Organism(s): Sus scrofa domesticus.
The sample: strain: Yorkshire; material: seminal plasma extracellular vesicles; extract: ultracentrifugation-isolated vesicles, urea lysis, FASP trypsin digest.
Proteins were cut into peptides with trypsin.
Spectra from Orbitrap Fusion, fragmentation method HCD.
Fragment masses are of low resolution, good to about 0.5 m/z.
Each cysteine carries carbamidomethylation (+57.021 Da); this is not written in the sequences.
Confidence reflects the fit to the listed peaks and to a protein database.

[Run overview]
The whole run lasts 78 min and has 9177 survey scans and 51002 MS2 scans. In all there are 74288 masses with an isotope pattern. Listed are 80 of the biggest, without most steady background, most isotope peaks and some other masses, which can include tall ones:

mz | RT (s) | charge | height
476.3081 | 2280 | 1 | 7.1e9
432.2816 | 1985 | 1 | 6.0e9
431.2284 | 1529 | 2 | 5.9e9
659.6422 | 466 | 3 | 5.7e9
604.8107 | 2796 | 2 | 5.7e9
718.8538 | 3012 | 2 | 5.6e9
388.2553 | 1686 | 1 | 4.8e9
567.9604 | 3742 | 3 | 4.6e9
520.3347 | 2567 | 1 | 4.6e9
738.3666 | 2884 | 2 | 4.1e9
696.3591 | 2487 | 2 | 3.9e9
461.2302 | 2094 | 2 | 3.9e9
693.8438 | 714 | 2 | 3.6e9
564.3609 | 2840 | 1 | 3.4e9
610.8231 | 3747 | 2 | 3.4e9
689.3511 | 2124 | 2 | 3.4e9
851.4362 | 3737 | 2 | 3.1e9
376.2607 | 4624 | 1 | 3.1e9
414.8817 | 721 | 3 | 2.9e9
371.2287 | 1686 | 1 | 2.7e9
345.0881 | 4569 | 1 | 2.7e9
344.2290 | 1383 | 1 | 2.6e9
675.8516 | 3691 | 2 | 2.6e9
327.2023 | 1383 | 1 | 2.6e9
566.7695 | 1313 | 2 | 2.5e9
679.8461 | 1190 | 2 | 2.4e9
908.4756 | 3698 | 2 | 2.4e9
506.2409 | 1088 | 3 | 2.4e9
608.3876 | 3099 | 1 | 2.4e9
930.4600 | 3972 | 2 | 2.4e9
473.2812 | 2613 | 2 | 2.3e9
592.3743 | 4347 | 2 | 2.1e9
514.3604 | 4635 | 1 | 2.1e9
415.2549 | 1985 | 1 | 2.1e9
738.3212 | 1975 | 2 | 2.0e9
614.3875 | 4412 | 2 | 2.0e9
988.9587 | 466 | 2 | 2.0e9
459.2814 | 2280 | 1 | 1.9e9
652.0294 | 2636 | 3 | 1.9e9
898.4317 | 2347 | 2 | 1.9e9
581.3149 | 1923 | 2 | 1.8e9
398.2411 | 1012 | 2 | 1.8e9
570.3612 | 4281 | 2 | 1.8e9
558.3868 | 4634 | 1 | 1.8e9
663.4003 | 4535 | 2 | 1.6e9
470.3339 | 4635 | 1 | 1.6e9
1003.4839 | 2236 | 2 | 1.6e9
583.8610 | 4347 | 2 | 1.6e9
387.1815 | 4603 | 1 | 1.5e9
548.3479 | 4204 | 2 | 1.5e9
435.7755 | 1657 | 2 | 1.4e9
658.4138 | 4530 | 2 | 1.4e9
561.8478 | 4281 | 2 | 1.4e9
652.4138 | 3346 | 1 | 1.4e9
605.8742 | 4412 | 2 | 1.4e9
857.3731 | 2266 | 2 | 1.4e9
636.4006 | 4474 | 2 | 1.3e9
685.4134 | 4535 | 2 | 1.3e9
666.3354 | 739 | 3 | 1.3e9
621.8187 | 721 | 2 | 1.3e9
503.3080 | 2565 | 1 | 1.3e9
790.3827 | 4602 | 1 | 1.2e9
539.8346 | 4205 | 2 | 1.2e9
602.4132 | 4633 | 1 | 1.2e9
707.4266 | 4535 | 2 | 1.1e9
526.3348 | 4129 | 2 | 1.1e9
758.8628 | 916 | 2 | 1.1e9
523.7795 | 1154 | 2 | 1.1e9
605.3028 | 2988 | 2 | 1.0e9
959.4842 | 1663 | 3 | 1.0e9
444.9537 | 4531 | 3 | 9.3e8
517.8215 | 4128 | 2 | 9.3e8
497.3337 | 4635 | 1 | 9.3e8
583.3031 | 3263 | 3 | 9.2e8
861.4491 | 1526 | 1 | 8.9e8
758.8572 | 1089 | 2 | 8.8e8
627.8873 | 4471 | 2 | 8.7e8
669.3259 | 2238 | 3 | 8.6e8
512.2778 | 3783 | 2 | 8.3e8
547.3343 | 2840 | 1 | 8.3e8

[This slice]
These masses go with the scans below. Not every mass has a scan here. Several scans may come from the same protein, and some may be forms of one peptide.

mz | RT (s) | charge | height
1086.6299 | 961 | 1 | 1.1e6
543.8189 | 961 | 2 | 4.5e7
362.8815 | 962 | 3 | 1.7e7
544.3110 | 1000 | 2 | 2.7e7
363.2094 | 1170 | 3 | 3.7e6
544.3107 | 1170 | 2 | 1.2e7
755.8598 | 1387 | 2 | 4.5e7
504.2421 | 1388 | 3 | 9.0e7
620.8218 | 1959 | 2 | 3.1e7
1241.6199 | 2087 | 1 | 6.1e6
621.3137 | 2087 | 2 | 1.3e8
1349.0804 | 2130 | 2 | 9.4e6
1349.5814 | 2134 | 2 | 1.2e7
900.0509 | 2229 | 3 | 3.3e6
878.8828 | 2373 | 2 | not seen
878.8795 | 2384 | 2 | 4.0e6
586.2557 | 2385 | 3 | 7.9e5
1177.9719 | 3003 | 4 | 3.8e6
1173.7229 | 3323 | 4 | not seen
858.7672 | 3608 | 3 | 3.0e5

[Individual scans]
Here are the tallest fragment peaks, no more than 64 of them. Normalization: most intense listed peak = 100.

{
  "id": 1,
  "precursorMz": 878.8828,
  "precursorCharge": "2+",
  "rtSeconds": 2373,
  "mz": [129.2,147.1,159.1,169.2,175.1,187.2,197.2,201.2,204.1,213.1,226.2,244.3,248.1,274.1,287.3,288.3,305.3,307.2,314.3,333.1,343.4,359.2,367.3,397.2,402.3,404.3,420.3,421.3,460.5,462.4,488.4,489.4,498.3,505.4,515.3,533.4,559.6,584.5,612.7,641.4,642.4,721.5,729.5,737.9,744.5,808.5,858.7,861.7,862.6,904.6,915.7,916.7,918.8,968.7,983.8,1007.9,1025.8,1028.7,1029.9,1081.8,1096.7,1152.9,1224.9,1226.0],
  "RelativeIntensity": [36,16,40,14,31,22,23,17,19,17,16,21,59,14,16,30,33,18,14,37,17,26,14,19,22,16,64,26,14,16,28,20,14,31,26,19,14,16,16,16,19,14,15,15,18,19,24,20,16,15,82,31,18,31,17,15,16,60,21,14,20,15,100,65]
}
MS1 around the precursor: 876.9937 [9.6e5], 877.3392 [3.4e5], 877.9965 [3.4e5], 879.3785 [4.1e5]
Call: SCGDLPVLGGCGYNCK - 0.99
Protein: Fc gamma binding protein (FCGBP, A0A8D1ZJ65)
Annotation: 129.2 y1-18; 147.1 y1; 248.1 b2; 287.3 b3-18; 305.3 b3; 307.2 y2; 402.3 b4-18; 420.3 b4; 505.4 a5; 533.4 b5; 584.5 y4; 641.4 y5; 729.5 b7; 858.7 y7; 915.7 y8; 916.7 y8 iso1; 1028.7 y9; 1029.9 y9 iso1; 1224.9 y11; 1226.0 y11 iso1

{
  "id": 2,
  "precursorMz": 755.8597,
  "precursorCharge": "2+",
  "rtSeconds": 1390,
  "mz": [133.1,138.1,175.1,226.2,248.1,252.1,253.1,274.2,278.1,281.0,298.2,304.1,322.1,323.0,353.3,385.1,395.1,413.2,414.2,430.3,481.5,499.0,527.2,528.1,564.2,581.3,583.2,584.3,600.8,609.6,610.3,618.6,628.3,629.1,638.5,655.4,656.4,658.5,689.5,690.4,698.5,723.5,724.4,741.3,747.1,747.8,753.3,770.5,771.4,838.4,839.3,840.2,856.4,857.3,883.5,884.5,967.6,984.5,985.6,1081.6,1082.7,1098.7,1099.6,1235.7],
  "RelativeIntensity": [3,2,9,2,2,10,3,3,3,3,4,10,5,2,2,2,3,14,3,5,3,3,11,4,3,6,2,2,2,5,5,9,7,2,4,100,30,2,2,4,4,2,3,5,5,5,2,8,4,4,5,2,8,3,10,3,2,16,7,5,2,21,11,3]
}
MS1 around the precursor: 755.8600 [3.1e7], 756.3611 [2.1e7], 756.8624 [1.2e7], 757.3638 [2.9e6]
Call: DCHNTLDPQGVVR - 0.99
Protein: Fc gamma binding protein (FCGBP, A0A8D1ZJ65)
Annotation: 175.1 y1; 248.1 a2; 274.2 y2; 385.1 a3; 395.1 b3-18; 413.2 b3; 414.2 b3 iso1; 430.3 y4; 527.2 b4; 528.1 b4 iso1; 618.6 y11(2+); 628.3 b5; 629.1 b5 iso1; 655.4 y6; 656.4 y6 iso1; 698.5 y12(2+); 724.4 b6-17; 741.3 b6; 770.5 y7; 771.4 y7 iso1; 838.4 b7-18; 839.3 b7-17; 840.2 b7-17 iso1; 856.4 b7; 857.3 b7 iso1; 883.5 y8; 884.5 y8 iso1; 967.6 y9-17; 984.5 y9; 985.6 y9 iso1; 1098.7 y10; 1099.6 y10 iso1; 1235.7 y11

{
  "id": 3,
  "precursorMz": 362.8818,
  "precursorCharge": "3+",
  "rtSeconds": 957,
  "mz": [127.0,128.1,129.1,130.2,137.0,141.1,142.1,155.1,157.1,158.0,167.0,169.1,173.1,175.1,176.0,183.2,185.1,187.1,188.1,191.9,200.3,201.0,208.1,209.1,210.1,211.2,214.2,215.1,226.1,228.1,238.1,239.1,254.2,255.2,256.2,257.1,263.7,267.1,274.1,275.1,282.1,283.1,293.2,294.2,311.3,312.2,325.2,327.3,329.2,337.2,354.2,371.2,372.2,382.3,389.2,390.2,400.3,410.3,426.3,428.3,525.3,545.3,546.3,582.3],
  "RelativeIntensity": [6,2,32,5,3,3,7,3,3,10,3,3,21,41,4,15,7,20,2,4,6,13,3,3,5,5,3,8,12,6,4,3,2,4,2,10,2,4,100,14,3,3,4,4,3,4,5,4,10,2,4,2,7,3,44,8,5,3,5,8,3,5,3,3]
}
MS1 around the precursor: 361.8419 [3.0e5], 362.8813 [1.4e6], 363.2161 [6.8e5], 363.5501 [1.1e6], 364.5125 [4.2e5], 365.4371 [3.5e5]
Call: KVTVNGVDVR - 0.99
Protein: Fc gamma binding protein (FCGBP, A0A8D1ZJ65)
Annotation: 175.1 y1; 228.1 b2; 257.1 y2-17; 274.1 y2; 329.2 b3; 389.2 y3; 390.2 y3 iso1; 428.3 b4; 545.3 y5; 546.3 y5 iso1

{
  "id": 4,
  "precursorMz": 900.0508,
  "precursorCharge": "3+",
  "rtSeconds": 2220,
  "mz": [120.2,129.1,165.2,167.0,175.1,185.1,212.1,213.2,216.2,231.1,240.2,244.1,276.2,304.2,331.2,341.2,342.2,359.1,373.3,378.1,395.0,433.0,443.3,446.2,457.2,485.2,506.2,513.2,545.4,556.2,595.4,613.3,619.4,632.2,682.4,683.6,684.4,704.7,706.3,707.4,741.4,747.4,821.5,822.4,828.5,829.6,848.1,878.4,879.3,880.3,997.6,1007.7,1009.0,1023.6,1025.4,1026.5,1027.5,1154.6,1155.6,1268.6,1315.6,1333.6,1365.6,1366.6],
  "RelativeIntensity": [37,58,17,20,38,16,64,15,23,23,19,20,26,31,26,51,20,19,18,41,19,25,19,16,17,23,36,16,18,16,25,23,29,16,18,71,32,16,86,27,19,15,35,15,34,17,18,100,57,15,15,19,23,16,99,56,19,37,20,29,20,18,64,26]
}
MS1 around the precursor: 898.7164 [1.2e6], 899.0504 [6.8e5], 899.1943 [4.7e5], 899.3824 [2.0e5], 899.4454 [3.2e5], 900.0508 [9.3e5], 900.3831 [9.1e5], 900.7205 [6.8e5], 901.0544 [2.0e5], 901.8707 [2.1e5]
Call: DDFQKPDGSQAGSPNEFGN(deam)SWEER - 0.98
Protein: Fc gamma binding protein (FCGBP, A0A8D1ZJ65)
Annotation: 120.2 imm F; 175.1 y1; 231.1 b2; 304.2 y2; 378.1 b3; 506.2 b4; 513.2 y8(2+); 595.4 b11(2+); 619.4 y4; 683.6 y11(2+); 706.3 y5; 707.4 y5 iso1; 821.5 y6; 822.4 y6 iso1; 878.4 y7; 879.3 y7 iso1; 1025.4 y8; 1026.5 y8 iso1; 1154.6 y9; 1155.6 y9 iso1; 1268.6 y10; 1315.6 b13-18; 1333.6 b13; 1365.6 y11; 1366.6 y11 iso1

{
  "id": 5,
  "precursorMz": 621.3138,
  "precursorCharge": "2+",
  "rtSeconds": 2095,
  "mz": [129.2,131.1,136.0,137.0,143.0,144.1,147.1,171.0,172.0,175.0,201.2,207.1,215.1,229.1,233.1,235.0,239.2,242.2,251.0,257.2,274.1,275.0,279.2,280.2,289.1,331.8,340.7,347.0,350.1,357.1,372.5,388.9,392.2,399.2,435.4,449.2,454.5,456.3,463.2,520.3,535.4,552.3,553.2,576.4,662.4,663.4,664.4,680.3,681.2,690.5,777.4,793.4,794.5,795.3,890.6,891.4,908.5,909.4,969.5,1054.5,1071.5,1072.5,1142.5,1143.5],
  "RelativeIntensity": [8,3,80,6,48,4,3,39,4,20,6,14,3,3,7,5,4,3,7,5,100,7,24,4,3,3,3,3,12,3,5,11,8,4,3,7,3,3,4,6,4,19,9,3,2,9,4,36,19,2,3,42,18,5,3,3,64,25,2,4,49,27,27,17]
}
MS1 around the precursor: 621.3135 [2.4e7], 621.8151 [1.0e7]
Call: VAYDLQYN(deam)VR - 0.99
Protein: Fc gamma binding protein (FCGBP, A0A8D1ZJ65)
Annotation: 136.0 imm Y; 143.0 a2; 171.0 b2; 175.0 y1; 257.2 y2-17; 274.1 y2; 340.7 y5(2+); 449.2 b4; 552.3 y4; 553.2 y4 iso1; 680.3 y5; 681.2 y5 iso1; 690.5 b6; 793.4 y6; 794.5 y6 iso1; 891.4 y7-17; 908.5 y7; 909.4 y7 iso1; 1054.5 y8-17; 1071.5 y8; 1072.5 y8 iso1; 1142.5 y9; 1143.5 y9 iso1

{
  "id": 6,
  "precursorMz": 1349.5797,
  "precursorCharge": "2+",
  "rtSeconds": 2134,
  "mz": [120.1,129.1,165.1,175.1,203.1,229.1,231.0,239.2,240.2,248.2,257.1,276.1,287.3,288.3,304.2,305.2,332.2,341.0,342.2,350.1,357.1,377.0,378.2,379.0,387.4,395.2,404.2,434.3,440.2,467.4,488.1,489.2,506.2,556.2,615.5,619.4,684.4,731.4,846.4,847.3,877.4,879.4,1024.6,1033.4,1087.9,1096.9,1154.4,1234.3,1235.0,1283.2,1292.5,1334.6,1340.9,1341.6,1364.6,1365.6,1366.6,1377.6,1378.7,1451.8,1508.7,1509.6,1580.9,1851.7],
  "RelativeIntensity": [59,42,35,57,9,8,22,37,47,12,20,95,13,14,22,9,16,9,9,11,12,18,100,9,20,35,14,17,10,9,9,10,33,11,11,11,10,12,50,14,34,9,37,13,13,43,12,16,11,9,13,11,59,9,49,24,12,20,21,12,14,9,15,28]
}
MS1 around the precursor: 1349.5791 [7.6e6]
Call: DDFQKPDGSQAGSPNEFGNSWEER with an M+1 precursor - 0.95
Protein: Fc gamma binding protein (FCGBP, A0A8D1ZJ65)
Annotation: 120.1 imm F; 175.1 y1; 203.1 a2; 231.0 b2; 304.2 y2; 350.1 a3; 378.2 b3; 379.0 b3 iso1; 488.1 b4-18; 489.2 b4-17; 506.2 b4; 619.4 y4; 731.4 b6; 846.4 b7; 847.3 b7 iso1; 877.4 y7; 1024.6 y8; 1096.9 y20(2+); 1234.3 y22(2+); 1340.9 precursor-17(2+); 1364.6 y11; 1365.6 y11 iso1; 1508.7 y13; 1509.6 y13 iso1; 1851.7 y17

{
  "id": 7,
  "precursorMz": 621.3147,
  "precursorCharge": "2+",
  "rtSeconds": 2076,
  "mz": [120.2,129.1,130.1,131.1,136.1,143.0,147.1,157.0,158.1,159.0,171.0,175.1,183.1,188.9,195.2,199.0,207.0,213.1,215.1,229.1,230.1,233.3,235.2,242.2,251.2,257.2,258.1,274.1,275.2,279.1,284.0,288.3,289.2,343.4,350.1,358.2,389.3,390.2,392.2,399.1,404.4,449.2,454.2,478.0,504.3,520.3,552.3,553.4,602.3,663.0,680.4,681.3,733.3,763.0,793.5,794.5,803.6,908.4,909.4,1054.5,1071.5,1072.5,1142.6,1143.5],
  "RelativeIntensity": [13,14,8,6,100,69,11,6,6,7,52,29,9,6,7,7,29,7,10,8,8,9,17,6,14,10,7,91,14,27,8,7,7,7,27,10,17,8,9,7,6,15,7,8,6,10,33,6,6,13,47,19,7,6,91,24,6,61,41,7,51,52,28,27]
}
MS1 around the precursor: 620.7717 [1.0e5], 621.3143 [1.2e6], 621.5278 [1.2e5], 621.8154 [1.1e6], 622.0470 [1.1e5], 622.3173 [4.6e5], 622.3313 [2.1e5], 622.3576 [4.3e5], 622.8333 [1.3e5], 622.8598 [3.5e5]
The same precursor as scan 5 and at about the same time. Shared peaks include scan 5's y1, y2, y4, y5, y6, y7, y8 and y9.
Call: VAYDLQYN(deam)VR - 0.98
Protein: Fc gamma binding protein (FCGBP, A0A8D1ZJ65)
Annotation: 136.1 imm Y; 143.0 a2; 157.0 y1-18; 158.1 y1-17; 171.0 b2; 175.1 y1; 257.2 y2-17; 274.1 y2; 389.3 y3; 449.2 b4; 552.3 y4; 553.4 y4 iso1; 680.4 y5; 681.3 y5 iso1; 793.5 y6; 794.5 y6 iso1; 908.4 y7; 909.4 y7 iso1; 1054.5 y8-17; 1071.5 y8; 1142.6 y9

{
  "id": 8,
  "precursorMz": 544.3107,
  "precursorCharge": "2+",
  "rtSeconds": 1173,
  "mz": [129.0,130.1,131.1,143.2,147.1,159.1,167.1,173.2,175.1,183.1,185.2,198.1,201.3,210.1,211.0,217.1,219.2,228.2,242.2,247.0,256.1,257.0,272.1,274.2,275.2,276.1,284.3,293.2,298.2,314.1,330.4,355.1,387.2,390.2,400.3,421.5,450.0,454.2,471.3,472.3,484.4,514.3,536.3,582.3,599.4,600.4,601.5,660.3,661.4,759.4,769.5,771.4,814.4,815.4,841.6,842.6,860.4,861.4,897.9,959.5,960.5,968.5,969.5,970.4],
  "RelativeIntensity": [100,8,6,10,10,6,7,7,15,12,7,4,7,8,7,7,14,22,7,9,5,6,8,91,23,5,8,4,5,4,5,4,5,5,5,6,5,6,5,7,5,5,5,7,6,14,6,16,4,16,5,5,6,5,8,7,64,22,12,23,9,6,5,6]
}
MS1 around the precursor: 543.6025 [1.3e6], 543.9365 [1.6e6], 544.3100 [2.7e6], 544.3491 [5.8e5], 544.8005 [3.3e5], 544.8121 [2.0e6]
Against scan 3, this peptide measures about 0.98 Da heavier. Recurring here: that scan's b2, y1 and y2.
Call: KVTVN(deam)GVDVR - 0.85 or other - 0.15
Protein: Fc gamma binding protein (FCGBP, A0A8D1ZJ65)
Annotation: 175.1 y1; 210.1 b2-18; 228.2 b2; 274.2 y2; 400.3 a4; 582.3 b6-18; 600.4 b6; 601.5 b6 iso1; 660.3 y6; 661.4 y6 iso1; 759.4 y7; 814.4 b8; 860.4 y8; 861.4 y8 iso1; 959.5 y9; 960.5 y9 iso1

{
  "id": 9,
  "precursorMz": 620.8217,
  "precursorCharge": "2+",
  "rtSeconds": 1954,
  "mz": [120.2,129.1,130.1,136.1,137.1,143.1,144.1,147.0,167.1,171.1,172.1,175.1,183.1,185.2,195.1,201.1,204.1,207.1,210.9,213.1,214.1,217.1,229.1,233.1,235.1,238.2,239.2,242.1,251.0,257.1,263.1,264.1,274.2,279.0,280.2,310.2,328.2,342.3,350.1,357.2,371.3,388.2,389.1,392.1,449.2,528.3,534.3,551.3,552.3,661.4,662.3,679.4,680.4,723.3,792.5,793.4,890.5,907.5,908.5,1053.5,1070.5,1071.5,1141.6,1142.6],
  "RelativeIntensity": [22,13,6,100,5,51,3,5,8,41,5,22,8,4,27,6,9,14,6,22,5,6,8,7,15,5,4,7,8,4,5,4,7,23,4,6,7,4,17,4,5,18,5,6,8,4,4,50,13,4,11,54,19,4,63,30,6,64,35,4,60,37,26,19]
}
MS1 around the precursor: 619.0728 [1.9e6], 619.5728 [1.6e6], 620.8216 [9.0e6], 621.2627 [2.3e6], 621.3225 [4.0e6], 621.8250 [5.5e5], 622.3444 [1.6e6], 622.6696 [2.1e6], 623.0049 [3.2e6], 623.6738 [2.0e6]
Relative to scan 5, this peptide measures about 0.98 Da lighter. Recurring here: that scan's b2, b4, y1 and y2.
Call: VAYDLQYNVR - 0.99
Protein: Fc gamma binding protein (FCGBP, A0A8D1ZJ65)
Annotation: 136.1 imm Y; 143.1 a2; 171.1 b2; 175.1 y1; 257.1 y2-17; 274.2 y2; 371.3 y3-17; 388.2 y3; 389.1 y3 iso1; 449.2 b4; 551.3 y4; 552.3 y4 iso1; 661.4 y5-18; 662.3 y5-17; 679.4 y5; 680.4 y5 iso1; 792.5 y6; 793.4 y6 iso1; 890.5 y7-17; 907.5 y7; 908.5 y7 iso1; 1053.5 y8-17; 1070.5 y8; 1071.5 y8 iso1; 1141.6 y9; 1142.6 y9 iso1

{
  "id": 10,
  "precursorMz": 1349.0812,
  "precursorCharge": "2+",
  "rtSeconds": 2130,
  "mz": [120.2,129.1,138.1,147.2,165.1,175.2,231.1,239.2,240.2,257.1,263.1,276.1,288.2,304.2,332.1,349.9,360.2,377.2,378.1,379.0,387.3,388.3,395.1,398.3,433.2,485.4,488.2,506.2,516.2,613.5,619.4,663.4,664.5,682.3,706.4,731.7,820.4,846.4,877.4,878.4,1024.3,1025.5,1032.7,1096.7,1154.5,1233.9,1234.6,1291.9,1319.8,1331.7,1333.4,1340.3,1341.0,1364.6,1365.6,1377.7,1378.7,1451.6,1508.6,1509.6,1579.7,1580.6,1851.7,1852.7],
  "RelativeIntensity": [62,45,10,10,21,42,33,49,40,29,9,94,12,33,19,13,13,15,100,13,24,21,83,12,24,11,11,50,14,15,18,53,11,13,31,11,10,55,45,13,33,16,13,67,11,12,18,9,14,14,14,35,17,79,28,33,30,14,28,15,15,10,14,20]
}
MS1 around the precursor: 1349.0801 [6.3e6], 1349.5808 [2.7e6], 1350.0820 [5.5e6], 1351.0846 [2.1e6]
Relative to scan 4, the neutral mass is about 0.98 Da lighter. The peaks in common include that scan's b2, b3, b4, y1, y2, y4 and y5.
Call: DDFQKPDGSQAGSPNEFGNSWEER - 0.99
Protein: Fc gamma binding protein (FCGBP, A0A8D1ZJ65)
Annotation: 120.2 imm F; 175.2 y1; 231.1 b2; 304.2 y2; 360.2 b3-18; 378.1 b3; 379.0 b3 iso1; 433.2 y3; 488.2 b4-18; 506.2 b4; 619.4 y4; 706.4 y5; 820.4 y6; 846.4 b7; 877.4 y7; 878.4 y7 iso1; 1024.3 y8; 1025.5 y8 iso1; 1032.7 y19(2+); 1096.7 y20(2+); 1291.9 y23(2+); 1340.3 precursor-18(2+); 1364.6 y11; 1365.6 y11 iso1; 1451.6 y12; 1508.6 y13; 1509.6 y13 iso1; 1579.7 y14; 1580.6 y14 iso1; 1851.7 y17; 1852.7 y17 iso1

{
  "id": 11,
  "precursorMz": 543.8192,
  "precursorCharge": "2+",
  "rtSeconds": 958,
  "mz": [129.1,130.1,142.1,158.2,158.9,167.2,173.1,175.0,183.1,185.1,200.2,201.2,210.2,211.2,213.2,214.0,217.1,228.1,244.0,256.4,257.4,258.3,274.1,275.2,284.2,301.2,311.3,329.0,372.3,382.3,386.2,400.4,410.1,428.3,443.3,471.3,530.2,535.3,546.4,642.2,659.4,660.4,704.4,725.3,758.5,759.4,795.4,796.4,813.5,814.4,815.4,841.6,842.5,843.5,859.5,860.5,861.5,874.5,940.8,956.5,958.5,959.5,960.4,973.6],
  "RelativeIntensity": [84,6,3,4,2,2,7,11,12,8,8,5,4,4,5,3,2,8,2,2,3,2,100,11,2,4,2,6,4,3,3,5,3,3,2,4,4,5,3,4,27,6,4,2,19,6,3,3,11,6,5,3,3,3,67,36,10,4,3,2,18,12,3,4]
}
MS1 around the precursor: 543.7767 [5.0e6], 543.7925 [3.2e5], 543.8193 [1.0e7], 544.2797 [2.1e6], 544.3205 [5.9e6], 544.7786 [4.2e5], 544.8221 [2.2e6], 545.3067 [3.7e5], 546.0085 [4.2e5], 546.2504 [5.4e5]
Same neutral mass as scan 3, in a different charge state and at about the same time. The peaks in common include that scan's b2, b4, y1 and y2.
Call: KVTVNGVDVR - 0.99
Protein: Fc gamma binding protein (FCGBP, A0A8D1ZJ65)
Annotation: 158.2 y1-17; 175.0 y1; 200.2 a2; 210.2 b2-18; 211.2 b2-17; 228.1 b2; 274.1 y2; 301.2 a3; 311.3 b3-18; 400.4 a4; 410.1 b4-18; 428.3 b4; 642.2 y6-17; 659.4 y6; 660.4 y6 iso1; 758.5 y7; 759.4 y7 iso1; 795.4 b8-18; 796.4 b8-17; 813.5 b8; 814.4 b8 iso1; 859.5 y8; 860.5 y8 iso1; 958.5 y9; 959.5 y9 iso1

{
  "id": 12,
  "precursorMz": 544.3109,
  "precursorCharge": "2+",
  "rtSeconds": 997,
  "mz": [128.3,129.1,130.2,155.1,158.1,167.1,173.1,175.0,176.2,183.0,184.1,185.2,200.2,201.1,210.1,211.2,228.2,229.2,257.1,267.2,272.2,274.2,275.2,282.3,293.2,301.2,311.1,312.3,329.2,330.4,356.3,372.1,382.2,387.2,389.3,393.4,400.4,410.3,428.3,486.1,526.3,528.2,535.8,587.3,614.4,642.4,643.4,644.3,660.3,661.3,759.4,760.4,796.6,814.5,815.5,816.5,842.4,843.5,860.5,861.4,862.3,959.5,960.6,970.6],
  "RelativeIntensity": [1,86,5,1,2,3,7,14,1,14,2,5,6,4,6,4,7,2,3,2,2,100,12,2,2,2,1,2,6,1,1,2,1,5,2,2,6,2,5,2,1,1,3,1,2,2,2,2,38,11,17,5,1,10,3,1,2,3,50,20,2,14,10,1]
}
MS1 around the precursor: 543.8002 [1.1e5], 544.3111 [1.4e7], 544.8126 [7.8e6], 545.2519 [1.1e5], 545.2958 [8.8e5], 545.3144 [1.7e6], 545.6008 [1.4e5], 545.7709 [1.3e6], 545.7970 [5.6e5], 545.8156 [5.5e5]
The same precursor as scan 8, but 3 min earlier. Recurring here: scan 8's b2, b8, y1, y2, y6, y7, y8 and y9.
Call: KVTVN(deam)GVDVR - 0.98
Protein: Fc gamma binding protein (FCGBP, A0A8D1ZJ65)
Annotation: 175.0 y1; 200.2 a2; 210.1 b2-18; 228.2 b2; 257.1 y2-17; 274.2 y2; 329.2 b3; 400.4 a4; 410.3 b4-18; 428.3 b4; 642.4 y6-18; 660.3 y6; 661.3 y6 iso1; 759.4 y7; 760.4 y7 iso1; 814.5 b8; 815.5 b8 iso1; 842.4 y8-18; 843.5 y8-17; 860.5 y8; 861.4 y8 iso1; 959.5 y9; 960.6 y9 iso1

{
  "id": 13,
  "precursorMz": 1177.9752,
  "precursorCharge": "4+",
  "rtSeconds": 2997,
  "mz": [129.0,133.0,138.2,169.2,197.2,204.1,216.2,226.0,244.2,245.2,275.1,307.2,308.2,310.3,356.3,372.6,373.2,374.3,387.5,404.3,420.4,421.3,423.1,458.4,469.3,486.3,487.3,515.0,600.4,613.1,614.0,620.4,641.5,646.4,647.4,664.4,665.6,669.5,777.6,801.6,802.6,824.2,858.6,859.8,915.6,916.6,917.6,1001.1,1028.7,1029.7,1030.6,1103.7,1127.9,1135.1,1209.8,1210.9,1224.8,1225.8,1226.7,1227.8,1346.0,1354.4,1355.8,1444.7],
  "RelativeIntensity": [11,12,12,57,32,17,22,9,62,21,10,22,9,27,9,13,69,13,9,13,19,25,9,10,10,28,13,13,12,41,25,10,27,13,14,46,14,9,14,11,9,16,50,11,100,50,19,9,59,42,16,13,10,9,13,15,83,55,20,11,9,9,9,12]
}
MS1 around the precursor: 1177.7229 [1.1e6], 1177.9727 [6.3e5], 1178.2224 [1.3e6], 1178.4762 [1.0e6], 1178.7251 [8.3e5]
Call: NEELCPLSCPPHSHYEECSYGCPM(ox)SCGDLPVLGGCGYNCK with an M+2 precursor - 0.90
Protein: Fc gamma binding protein (FCGBP, A0A8D1ZJ65)
Annotation: 216.2 a2; 244.2 b2; 307.2 y2; 356.3 b3-17; 373.2 b3; 374.3 b3 iso1; 404.3 y3-17; 421.3 y3; 458.4 y8(2+) or a4; 469.3 b4-17; 486.3 b4; 515.0 y9(2+); 613.1 y11(2+); 641.5 y5; 646.4 b5; 669.5 y12(2+); 801.6 y6; 858.6 y7; 859.8 y7 iso1; 915.6 y8; 916.6 y8 iso1; 1001.1 y18(2+); 1028.7 y9; 1029.7 y9 iso1; 1103.7 b9; 1224.8 y11; 1225.8 y11 iso1; 1354.4 b22(2+)

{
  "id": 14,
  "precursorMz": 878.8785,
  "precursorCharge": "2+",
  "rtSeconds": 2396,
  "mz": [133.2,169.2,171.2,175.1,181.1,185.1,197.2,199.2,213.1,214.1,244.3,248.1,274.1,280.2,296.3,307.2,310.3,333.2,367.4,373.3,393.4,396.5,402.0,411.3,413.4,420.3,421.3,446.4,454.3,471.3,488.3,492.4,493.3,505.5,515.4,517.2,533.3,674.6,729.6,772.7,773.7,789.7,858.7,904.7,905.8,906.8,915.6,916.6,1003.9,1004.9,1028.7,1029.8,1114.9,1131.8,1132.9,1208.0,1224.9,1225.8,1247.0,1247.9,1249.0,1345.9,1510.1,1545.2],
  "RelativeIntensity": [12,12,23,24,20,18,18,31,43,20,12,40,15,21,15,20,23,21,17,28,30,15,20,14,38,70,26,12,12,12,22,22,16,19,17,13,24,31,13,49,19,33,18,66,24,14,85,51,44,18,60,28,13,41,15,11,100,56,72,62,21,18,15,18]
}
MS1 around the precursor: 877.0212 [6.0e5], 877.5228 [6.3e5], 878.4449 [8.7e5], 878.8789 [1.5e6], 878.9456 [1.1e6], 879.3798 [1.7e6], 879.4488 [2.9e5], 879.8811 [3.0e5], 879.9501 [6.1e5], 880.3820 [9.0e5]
Same precursor as scan 1 and at about the same time. Shared peaks include scan 1's b4, b5, b7, y2, y7, y8, y9 and y11.
Call: SCGDLPVLGGCGYNCK - 0.99
Protein: Fc gamma binding protein (FCGBP, A0A8D1ZJ65)
Annotation: 248.1 b2; 307.2 y2; 420.3 b4; 505.5 a5; 515.4 b5-18; 533.3 b5; 729.6 b7; 858.7 y7; 915.6 y8; 916.6 y8 iso1; 1028.7 y9; 1029.8 y9 iso1; 1224.9 y11; 1225.8 y11 iso1; 1510.1 y14

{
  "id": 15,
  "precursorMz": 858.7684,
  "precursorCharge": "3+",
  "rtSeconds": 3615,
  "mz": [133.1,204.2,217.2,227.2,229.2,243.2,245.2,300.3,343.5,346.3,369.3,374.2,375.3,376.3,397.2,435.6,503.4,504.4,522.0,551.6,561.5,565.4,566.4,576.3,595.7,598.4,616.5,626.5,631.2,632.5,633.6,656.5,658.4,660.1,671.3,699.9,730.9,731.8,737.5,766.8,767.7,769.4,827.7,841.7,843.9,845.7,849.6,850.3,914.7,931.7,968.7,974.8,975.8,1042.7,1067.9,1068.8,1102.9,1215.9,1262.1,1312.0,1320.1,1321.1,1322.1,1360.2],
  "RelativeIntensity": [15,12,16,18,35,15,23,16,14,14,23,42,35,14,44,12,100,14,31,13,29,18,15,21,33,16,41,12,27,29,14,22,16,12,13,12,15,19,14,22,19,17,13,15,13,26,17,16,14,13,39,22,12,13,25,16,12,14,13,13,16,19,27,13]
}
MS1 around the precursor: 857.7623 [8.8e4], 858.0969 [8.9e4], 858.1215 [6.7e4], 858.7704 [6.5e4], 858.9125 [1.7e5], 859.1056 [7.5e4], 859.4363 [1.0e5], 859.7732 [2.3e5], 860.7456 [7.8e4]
Call: TCGTRPGLAQFAVLQENVAWGNGK - 0.95
Protein: Fc gamma binding protein (FCGBP, A0A8D1ZJ65)
Annotation: 204.2 y2; 300.3 y3-18; 522.0 b10(2+); 561.5 y5; 576.3 b5; 595.7 b11(2+); 631.2 b12(2+); 632.5 y6; 633.6 y6 iso1; 656.5 b6-17; 731.8 y7; 827.7 y8-18; 845.7 y8; 914.7 b9; 974.8 y9; 975.8 y9 iso1; 1042.7 b10; 1102.9 y10; 1215.9 y11

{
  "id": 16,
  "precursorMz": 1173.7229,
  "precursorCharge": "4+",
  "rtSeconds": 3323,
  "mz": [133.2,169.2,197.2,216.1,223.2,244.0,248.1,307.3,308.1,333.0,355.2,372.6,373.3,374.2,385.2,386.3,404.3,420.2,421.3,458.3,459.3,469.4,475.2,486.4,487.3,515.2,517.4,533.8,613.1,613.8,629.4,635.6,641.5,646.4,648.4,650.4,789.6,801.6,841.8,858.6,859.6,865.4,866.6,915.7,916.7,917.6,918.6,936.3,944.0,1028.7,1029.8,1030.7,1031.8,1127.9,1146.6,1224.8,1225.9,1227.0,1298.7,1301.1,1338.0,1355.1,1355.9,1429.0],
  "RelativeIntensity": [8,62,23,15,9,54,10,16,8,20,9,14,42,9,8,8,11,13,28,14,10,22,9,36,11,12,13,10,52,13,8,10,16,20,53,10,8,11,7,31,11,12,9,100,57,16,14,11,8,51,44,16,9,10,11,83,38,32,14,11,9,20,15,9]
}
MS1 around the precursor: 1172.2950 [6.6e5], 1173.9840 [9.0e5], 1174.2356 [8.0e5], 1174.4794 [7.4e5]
Call: NEELCPLSCPPHSHYEECSYGCPMSCGDLPVLGGCGYNCK with an M+1 precursor - 0.40 or other - 0.60
Protein: Fc gamma binding protein (FCGBP, A0A8D1ZJ65), if the peptide is right
Annotation: 216.1 a2; 244.0 b2 or b4(2+); 307.3 y2; 355.2 b3-18; 373.3 b3; 374.2 b3 iso1; 404.3 y3-17; 421.3 y3; 458.3 y8(2+) or a4; 469.4 b4-17; 486.4 b4; 487.3 b4 iso1; 515.2 y9(2+); 613.1 y11(2+); 629.4 b5-17; 641.5 y5; 646.4 b5; 801.6 y6; 858.6 y7; 859.6 y7 iso1; 915.7 y8; 916.7 y8 iso1; 1028.7 y9; 1224.8 y11; 1225.9 y11 iso1; 1338.0 y12

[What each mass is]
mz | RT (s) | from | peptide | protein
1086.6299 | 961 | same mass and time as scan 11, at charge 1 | KVTVNGVDVR | FCGBP
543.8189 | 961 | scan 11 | KVTVNGVDVR | FCGBP
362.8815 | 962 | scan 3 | KVTVNGVDVR | FCGBP
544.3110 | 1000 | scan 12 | KVTVN(deam)GVDVR | FCGBP
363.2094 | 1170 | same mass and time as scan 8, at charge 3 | KVTVN(deam)GVDVR | FCGBP
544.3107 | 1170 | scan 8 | KVTVN(deam)GVDVR | FCGBP
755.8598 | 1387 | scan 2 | DCHNTLDPQGVVR | FCGBP
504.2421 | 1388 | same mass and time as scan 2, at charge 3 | DCHNTLDPQGVVR | FCGBP
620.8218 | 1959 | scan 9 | VAYDLQYNVR | FCGBP
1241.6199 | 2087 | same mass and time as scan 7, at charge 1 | VAYDLQYN(deam)VR | FCGBP
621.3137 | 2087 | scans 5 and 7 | VAYDLQYN(deam)VR | FCGBP
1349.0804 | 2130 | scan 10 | DDFQKPDGSQAGSPNEFGNSWEER | FCGBP
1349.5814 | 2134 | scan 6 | DDFQKPDGSQAGSPNEFGNSWEER with an M+1 precursor | FCGBP
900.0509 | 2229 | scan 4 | DDFQKPDGSQAGSPNEFGN(deam)SWEER | FCGBP
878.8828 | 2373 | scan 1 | SCGDLPVLGGCGYNCK | FCGBP
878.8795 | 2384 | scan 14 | SCGDLPVLGGCGYNCK | FCGBP
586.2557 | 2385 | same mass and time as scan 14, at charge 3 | SCGDLPVLGGCGYNCK | FCGBP
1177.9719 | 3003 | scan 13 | NEELCPLSCPPHSHYEECSYGCPM(ox)SCGDLPVLGGCGYNCK with an M+2 precursor | FCGBP
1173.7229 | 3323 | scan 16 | NEELCPLSCPPHSHYEECSYGCPMSCGDLPVLGGCGYNCK with an M+1 precursor (only a guess) | FCGBP, if the peptide is right
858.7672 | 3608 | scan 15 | TCGTRPGLAQFAVLQENVAWGNGK | FCGBP

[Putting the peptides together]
- Scans 1, 2, 3, 4, 5, 6, 7, 8, 9, 10, 11, 12, 13, 14 and 15: 7 peptides of Fc gamma binding protein (FCGBP, A0A8D1ZJ65). These scans cover residues 634-646, 685-724, 838-861, 885-894, 923-932 and 956-979 of its 2559 residues. Scan 16 may belong here too.